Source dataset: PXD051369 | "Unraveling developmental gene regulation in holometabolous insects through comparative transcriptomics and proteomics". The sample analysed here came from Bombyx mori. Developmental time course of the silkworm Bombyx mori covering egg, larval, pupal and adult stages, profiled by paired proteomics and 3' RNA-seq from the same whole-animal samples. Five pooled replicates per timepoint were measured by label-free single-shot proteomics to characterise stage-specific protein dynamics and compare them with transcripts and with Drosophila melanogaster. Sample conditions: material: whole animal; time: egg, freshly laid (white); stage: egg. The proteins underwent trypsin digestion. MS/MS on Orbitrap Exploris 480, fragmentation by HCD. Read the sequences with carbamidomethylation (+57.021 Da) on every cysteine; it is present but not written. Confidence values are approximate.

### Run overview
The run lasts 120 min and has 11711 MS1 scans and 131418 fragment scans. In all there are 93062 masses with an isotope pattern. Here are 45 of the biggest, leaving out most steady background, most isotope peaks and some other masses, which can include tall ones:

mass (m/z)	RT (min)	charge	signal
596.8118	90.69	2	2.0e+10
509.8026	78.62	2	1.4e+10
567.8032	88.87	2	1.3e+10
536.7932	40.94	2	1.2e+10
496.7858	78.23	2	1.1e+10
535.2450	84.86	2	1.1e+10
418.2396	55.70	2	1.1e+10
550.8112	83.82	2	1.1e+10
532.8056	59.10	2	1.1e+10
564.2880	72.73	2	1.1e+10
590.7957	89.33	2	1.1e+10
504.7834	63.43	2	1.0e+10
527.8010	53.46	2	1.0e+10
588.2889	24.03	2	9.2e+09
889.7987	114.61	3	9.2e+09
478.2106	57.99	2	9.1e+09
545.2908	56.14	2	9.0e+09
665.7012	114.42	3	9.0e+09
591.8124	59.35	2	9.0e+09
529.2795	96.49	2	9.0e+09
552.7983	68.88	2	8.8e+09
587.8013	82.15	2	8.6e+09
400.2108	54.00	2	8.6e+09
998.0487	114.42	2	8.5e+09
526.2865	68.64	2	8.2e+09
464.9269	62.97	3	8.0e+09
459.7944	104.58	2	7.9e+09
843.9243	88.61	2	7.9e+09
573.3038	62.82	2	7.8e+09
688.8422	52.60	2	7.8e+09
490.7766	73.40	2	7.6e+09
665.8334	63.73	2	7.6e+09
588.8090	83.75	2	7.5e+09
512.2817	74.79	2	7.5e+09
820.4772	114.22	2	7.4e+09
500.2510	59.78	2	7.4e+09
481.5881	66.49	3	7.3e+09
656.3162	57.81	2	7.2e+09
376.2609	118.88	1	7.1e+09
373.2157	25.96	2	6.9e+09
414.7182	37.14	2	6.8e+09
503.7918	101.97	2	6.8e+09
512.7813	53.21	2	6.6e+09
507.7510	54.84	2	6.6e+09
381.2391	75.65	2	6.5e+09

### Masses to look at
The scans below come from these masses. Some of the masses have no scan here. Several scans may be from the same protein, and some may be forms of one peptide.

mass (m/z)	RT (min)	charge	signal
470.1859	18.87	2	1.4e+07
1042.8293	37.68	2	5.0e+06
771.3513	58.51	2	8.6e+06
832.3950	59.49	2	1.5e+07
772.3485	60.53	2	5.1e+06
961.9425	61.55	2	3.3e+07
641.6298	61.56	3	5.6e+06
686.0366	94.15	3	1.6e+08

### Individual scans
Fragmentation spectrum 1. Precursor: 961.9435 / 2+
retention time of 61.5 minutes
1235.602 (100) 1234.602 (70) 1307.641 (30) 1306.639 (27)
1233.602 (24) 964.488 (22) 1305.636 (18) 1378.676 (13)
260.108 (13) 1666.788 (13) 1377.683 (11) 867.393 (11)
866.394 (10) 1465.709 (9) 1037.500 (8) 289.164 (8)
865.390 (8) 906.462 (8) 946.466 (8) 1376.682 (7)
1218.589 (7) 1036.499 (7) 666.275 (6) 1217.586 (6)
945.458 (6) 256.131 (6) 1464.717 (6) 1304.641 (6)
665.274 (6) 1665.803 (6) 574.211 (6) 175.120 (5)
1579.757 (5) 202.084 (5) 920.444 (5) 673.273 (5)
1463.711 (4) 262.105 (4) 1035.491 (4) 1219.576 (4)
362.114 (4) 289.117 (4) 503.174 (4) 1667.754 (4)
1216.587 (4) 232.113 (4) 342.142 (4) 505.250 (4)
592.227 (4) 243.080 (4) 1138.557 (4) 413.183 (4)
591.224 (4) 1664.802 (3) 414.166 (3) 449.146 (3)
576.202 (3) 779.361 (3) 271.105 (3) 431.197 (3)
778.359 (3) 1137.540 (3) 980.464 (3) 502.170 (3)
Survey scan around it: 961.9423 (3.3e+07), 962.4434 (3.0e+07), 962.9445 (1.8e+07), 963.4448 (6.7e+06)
Marked peaks:
y1 +R: 175.120
y2 +N: 289.164
y5 +CSE: 665.274
y6 +I: 778.359
y7 +S: 865.390
y9 +GL: 1035.491
y11 +PT: 1233.602
y12 +A: 1304.641
b2 +VC: 260.108
b7-17: 673.273
a2: 232.113
Match: VCSNSAAPTGLSICSENR
Reliability: 90%

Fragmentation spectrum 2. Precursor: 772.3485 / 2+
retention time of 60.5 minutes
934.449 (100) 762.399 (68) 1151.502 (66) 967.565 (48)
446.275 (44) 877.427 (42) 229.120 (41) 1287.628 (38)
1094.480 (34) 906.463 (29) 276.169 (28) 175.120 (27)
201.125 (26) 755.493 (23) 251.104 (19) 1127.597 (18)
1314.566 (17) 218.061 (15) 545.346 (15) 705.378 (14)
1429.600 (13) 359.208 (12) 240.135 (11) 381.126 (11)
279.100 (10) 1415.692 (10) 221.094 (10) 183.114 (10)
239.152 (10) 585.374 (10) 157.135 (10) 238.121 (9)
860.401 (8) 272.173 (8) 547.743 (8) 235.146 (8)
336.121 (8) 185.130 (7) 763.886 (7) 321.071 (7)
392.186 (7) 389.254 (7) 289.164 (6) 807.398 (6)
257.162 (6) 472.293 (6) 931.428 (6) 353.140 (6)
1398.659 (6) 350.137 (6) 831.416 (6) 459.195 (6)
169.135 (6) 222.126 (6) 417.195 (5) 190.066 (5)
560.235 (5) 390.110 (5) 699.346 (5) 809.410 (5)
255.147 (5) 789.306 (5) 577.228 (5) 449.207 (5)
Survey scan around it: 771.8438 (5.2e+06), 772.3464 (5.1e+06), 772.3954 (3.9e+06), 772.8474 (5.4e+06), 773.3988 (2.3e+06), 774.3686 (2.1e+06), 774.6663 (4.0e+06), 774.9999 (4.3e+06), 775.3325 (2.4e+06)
Marked peaks:
y1 +R: 175.120
y2 +T: 276.169
y3 +I: 389.254
y4 +G: 446.275
y5 +V: 545.346
y6 +C: 705.378
y7 +G: 762.399
y8 +N(+0.98): 877.427
y9 +G: 934.449
y10 +C: 1094.480
y10^2+: 547.743
y11 +G: 1151.502
y12 +Y: 1314.566
y13 +D: 1429.600
b2 +ID: 229.120
b3 +Y: 392.186
b4 +G: 449.207
y8-17: 860.401
a2: 201.125
int(GC-28): 190.066
int(GC): 218.061
int(YG): 221.094
int(DY-28): 251.104
int(DY): 279.100
int(DYG): 336.121
int(YGC): 381.126
int(GCGN(+0.98)): 390.110
Match: IDYGCGN(+0.98)GCVGITR isolated at M+1
Reliability: 90%

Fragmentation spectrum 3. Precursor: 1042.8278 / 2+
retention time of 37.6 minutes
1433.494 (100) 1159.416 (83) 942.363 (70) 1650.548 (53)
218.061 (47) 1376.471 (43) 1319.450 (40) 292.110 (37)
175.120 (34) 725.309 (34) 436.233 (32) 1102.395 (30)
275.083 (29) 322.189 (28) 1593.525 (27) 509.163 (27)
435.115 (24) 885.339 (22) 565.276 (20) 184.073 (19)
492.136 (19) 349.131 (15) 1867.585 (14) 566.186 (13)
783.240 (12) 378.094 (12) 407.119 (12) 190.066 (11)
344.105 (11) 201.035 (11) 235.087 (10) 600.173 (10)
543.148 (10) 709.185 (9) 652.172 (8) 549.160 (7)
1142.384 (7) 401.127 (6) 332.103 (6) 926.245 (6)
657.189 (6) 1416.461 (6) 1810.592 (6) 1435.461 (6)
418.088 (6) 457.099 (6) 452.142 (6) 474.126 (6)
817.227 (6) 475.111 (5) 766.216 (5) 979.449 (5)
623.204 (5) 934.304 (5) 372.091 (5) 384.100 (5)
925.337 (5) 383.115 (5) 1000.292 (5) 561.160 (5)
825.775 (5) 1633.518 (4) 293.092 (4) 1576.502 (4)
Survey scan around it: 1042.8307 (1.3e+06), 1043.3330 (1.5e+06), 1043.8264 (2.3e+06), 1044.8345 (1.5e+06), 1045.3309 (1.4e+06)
Marked peaks:
y1 +R: 175.120
y2 +F: 322.189
y3 +N: 436.233
y4 +E: 565.276
y5 +C: 725.309
y6 +C: 885.339
y7 +G: 942.363
y8 +C: 1102.395
y9 +G: 1159.416
y10 +C: 1319.450
y11 +G: 1376.471
y12 +G: 1433.494
y13 +C: 1593.525
y14 +G: 1650.548
y14^2+: 825.775
y15 +C: 1810.592
y16 +G: 1867.585
y16^2+: 934.304
b2 +GC: 218.061
b3 +G: 275.083
b4 +C: 435.115
b5 +G: 492.136
b6 +C: 652.172
b7 +G: 709.185
b8 +G: 766.216
b9 +C: 926.245
y7-17: 925.337
y9-17: 1142.384
y12-17: 1416.461
y13-17: 1576.502
y14-17: 1633.518
b5-18: 474.126
a2: 190.066
a4: 407.119
int(GCGG): 332.103
int(CGC): 378.094
Match: GCGCGCGGCGCGCCENFR
Reliability: 99%

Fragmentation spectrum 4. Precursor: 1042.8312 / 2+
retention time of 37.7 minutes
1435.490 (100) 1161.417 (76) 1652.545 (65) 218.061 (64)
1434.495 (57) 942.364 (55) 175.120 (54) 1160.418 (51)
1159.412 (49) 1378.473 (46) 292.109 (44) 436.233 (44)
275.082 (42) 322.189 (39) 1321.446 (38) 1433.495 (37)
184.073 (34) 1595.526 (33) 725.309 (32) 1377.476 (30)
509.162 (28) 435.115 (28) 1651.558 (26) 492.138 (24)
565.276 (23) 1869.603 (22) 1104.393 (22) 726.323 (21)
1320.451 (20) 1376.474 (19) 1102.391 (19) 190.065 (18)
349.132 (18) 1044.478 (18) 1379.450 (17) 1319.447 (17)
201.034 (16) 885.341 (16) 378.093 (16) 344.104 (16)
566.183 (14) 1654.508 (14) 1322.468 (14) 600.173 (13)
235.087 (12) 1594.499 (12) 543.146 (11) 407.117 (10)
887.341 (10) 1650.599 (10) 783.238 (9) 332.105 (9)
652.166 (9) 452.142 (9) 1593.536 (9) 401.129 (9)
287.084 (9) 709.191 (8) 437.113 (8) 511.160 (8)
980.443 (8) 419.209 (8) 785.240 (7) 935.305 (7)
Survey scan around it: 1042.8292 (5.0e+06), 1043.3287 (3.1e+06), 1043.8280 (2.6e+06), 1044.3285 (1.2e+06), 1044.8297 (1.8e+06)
Same precursor as scan 3 and at about the same time. The peaks in common include that scan's y6, y7, y8, y9, y10, y11, y12 and y13.
Marked peaks:
y1 +R: 175.120
y2 +F: 322.189
y3 +N: 436.233
y4 +E: 565.276
y5 +C: 725.309
y6 +C: 885.341
y7 +G: 942.364
y8 +C: 1102.391
y9 +G: 1159.412
y10 +C: 1319.447
y11 +G: 1376.474
y12 +G: 1433.495
y13 +C: 1593.536
b2 +GC: 218.061
b3 +G: 275.082
b4 +C: 435.115
b5 +G: 492.138
b6 +C: 652.166
b7 +G: 709.191
y3-17: 419.209
a2: 190.065
a4: 407.117
int(GCGG): 332.105
int(CGC): 378.093
y9 M+1: 1160.418
y10 M+1: 1320.451
y11 M+1: 1377.476
y11 M+2: 1378.473
y12 M+1: 1434.495
Match: GCGCGCGGCGCGCCENFR
Reliability: 99%

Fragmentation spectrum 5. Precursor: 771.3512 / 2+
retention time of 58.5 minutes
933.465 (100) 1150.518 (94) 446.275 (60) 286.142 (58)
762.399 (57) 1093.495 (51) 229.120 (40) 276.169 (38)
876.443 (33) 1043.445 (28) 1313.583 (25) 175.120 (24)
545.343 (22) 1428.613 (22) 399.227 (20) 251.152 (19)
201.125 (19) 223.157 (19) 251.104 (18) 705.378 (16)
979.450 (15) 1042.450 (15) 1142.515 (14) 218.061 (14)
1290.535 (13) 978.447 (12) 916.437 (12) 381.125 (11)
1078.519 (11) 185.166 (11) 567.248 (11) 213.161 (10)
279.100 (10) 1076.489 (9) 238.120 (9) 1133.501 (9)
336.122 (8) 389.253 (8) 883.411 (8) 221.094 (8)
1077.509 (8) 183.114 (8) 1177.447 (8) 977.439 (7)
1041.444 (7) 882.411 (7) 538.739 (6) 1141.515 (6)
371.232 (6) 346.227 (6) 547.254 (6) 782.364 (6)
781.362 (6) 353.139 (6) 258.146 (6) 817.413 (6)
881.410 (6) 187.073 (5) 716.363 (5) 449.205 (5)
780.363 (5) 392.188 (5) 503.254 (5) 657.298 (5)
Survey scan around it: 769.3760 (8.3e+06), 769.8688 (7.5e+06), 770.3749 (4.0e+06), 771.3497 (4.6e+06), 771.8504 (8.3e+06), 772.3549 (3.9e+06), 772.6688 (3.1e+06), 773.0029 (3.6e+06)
Marked peaks:
y1 +R: 175.120
y2 +T: 276.169
y3 +I: 389.253
y4 +G: 446.275
y5 +V: 545.343
y6 +C: 705.378
y7 +G: 762.399
y8 +N: 876.443
y9 +G: 933.465
y10 +C: 1093.495
y10^2+: 547.254
y11 +G: 1150.518
y12 +Y: 1313.583
y12^2+: 657.298
y13 +D: 1428.613
b2 +ID: 229.120
b3 +Y: 392.188
b4 +G: 449.205
y9-17: 916.437
y10-17^2+: 538.739
y11-17: 1133.501
y11-17^2+: 567.248
a2: 201.125
int(GC): 218.061
int(YG): 221.094
int(DY-28): 251.104
int(DY): 279.100
int(DYG): 336.122
int(VGIT): 371.232
int(YGC): 381.125
Match: IDYGCGNGCVGITR
Reliability: 99%
Apparently also in the isolation window: ADVLVCTGGVSM(+15.99)GEK, 2+, precursor 769.87. Ions: b2 187.073, b3 286.142, b4 399.227, y8 780.363, y9 881.410, y10 1041.444

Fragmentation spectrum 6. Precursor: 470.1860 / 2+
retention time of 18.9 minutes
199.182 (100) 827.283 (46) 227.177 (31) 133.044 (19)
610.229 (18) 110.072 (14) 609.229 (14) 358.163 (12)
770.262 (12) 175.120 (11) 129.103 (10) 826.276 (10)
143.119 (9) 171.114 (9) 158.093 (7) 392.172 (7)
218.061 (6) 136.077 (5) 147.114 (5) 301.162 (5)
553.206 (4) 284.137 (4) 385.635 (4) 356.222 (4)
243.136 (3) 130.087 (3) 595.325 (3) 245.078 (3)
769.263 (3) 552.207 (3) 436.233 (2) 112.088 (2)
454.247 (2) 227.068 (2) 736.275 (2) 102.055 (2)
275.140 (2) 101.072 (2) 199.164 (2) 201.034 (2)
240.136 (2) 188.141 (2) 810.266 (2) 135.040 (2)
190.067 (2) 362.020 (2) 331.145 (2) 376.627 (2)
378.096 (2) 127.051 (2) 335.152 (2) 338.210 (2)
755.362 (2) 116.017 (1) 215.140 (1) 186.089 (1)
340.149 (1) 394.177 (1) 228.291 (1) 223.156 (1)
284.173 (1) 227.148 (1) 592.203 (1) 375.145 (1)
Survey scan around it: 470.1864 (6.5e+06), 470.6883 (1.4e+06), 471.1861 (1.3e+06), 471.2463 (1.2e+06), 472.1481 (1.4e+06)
Marked peaks:
y1 +R: 175.120
y2 +C: 335.152
y3 +G: 392.172
y4 +C: 552.207
y5 +G: 609.229
y6 +C: 769.263
y7 +G: 826.276
b2 +IG: 171.114
b3 +C: 331.145
y1-17: 158.093
y3-17: 375.145
y5-17: 592.203
a2: 143.119
immonium R-17: 112.088
immonium C(cam): 133.044
Match: IGCGCGCR
Reliability: 99%

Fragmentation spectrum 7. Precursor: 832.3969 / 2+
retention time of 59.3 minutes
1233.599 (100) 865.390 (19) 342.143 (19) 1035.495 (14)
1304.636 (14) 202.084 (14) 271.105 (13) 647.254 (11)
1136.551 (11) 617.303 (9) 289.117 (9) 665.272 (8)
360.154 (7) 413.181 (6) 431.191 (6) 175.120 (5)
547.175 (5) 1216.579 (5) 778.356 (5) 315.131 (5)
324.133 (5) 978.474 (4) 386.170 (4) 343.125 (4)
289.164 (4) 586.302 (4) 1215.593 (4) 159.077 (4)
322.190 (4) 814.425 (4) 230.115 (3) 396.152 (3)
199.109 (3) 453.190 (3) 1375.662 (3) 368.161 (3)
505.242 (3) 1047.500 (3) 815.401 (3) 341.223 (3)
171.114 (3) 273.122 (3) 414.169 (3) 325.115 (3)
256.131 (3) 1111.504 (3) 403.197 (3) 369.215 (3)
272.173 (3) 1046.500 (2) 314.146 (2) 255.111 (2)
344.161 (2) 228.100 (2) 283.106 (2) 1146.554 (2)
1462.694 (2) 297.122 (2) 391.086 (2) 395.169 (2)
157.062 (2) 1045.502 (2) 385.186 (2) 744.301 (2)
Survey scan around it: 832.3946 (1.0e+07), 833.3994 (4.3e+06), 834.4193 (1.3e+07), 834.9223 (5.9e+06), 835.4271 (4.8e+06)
Against scan 1, this peptide measures about 259.09 Da lighter. The peaks in common include that scan's y1, y2, y5, y6, y7, y9, y11 and y12.
Marked peaks:
y1 +R: 175.120
y2 +N: 289.164
y4 +SE: 505.242
y5 +C: 665.272
y6 +I: 778.356
y7 +S: 865.390
y8 +L: 978.474
y9 +G: 1035.495
y10 +T: 1136.551
y11 +P: 1233.599
y11^2+: 617.303
y12 +A: 1304.636
y13 +A: 1375.662
y14 +S: 1462.694
b2 +SN: 202.084
b3 +S: 289.117
b4 +A: 360.154
b5 +A: 431.191
y11-18: 1215.593
y11-17: 1216.579
b3-18: 271.105
b4-18: 342.143
b4-17: 343.125
b5-18: 413.181
b5-17: 414.169
a5: 403.197
int(SA): 159.077
int(GL): 171.114
int(PT): 199.109
int(SAA): 230.115
int(NSA-18): 255.111
int(PTG): 256.131
int(NSA): 273.122
int(NSAA): 344.161
int(PTGL): 369.215
Match: SNSAAPTGLSICSENR
Reliability: 99%

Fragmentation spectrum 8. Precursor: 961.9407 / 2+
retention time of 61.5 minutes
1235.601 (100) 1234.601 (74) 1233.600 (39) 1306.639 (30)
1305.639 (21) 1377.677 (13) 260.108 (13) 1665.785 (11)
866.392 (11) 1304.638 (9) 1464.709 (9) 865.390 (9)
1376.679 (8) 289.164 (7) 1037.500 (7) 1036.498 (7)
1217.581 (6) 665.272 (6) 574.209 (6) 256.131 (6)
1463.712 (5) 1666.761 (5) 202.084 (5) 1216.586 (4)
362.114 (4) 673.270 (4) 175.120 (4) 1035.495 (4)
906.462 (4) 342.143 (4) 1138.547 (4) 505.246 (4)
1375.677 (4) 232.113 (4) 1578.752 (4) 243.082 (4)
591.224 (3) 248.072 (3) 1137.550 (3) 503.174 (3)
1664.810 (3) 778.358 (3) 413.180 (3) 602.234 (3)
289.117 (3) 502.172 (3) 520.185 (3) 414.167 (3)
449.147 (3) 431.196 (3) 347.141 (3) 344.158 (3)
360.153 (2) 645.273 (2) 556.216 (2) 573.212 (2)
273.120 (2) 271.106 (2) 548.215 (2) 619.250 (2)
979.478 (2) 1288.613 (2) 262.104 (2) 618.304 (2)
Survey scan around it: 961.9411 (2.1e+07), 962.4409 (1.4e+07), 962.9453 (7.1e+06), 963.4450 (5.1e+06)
The same precursor as scan 1 and at about the same time. Shared peaks include that scan's y1, y2, y5, y6, y7, y9, y11 and y12.
Marked peaks:
y1 +R: 175.120
y2 +N: 289.164
y5 +CSE: 665.272
y6 +I: 778.358
y7 +S: 865.390
y9 +GL: 1035.495
y11 +PT: 1233.600
y12 +A: 1304.638
y13 +A: 1375.677
b2 +VC: 260.108
b3 +S: 347.141
b5 +NS: 548.215
b6 +A: 619.250
b6-17: 602.234
b7-17: 673.270
a2: 232.113
int(PTG): 256.131
int(SNS-18): 271.106
int(NSA): 273.120
int(SNS): 289.117
int(NSAA): 344.158
int(SNSA): 360.153
int(CSN): 362.114
int(CSNS): 449.147
Match: VCSNSAAPTGLSICSENR
Reliability: 99%

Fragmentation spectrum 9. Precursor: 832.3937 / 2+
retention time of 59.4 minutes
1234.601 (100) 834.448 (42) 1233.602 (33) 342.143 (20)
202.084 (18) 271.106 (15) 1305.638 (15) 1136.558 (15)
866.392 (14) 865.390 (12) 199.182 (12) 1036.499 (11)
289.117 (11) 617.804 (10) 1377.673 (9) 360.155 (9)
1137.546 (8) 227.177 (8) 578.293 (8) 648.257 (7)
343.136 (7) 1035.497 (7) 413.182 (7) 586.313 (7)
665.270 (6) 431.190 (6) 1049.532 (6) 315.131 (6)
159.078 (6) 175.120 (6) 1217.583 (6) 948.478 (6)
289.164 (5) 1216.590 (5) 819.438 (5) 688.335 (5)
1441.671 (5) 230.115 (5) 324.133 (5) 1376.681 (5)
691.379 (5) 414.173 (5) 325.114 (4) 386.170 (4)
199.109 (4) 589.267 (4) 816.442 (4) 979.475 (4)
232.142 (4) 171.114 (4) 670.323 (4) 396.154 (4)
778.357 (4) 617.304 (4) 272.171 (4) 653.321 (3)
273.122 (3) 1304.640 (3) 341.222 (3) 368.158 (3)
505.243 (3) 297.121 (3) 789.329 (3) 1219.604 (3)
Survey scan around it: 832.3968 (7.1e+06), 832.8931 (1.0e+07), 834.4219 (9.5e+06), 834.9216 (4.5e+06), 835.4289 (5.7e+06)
The same precursor as scan 7 and at about the same time. The peaks in common include that scan's y5, y6, y7, y9, y10, y11, y11^2+ and y12.
Marked peaks:
y1 +R: 175.120
y2 +N: 289.164
y4 +SE: 505.243
y5 +C: 665.270
y6 +I: 778.357
y7 +S: 865.390
y9 +GL: 1035.497
y10 +T: 1136.558
y11 +P: 1233.602
y11^2+: 617.304
y12 +A: 1304.640
y13^2+ +A: 688.335
b2 +SN: 202.084
b3 +S: 289.117
b4 +A: 360.155
b5 +A: 431.190
b3-18: 271.106
b4-18: 342.143
b5-18: 413.182
int(SAA): 230.115
int(NSA): 273.122
Match: SNSAAPTGLSICSENR
Reliability: 99%

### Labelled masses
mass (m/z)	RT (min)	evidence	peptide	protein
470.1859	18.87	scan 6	IGCGCGCR	a variant or close relative of Chorion class high-cysteine HCB protein 12 (P05688)
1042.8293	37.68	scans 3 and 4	GCGCGCGGCGCGCCENFR	Chorion class high-cysteine HCB protein 12 (P05688)
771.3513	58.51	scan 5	IDYGCGNGCVGITR	Chorion class high-cysteine HCB protein 12 (P05688)
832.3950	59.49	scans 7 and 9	SNSAAPTGLSICSENR	Chorion class high-cysteine HCB protein 12 (P05688)
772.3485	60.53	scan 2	IDYGCGN(+0.98)GCVGITR isolated at M+1	Chorion class high-cysteine HCB protein 12 (P05688)
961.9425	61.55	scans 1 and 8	VCSNSAAPTGLSICSENR	Chorion class high-cysteine HCB protein 12 (P05688)
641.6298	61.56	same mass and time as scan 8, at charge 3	VCSNSAAPTGLSICSENR	Chorion class high-cysteine HCB protein 12 (P05688)
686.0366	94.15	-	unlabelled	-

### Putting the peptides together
- Scans 1, 2, 3, 4, 5, 6, 7, 8 and 9: 5 peptides of Chorion class high-cysteine HCB protein 12 (P05688) or of its close relatives.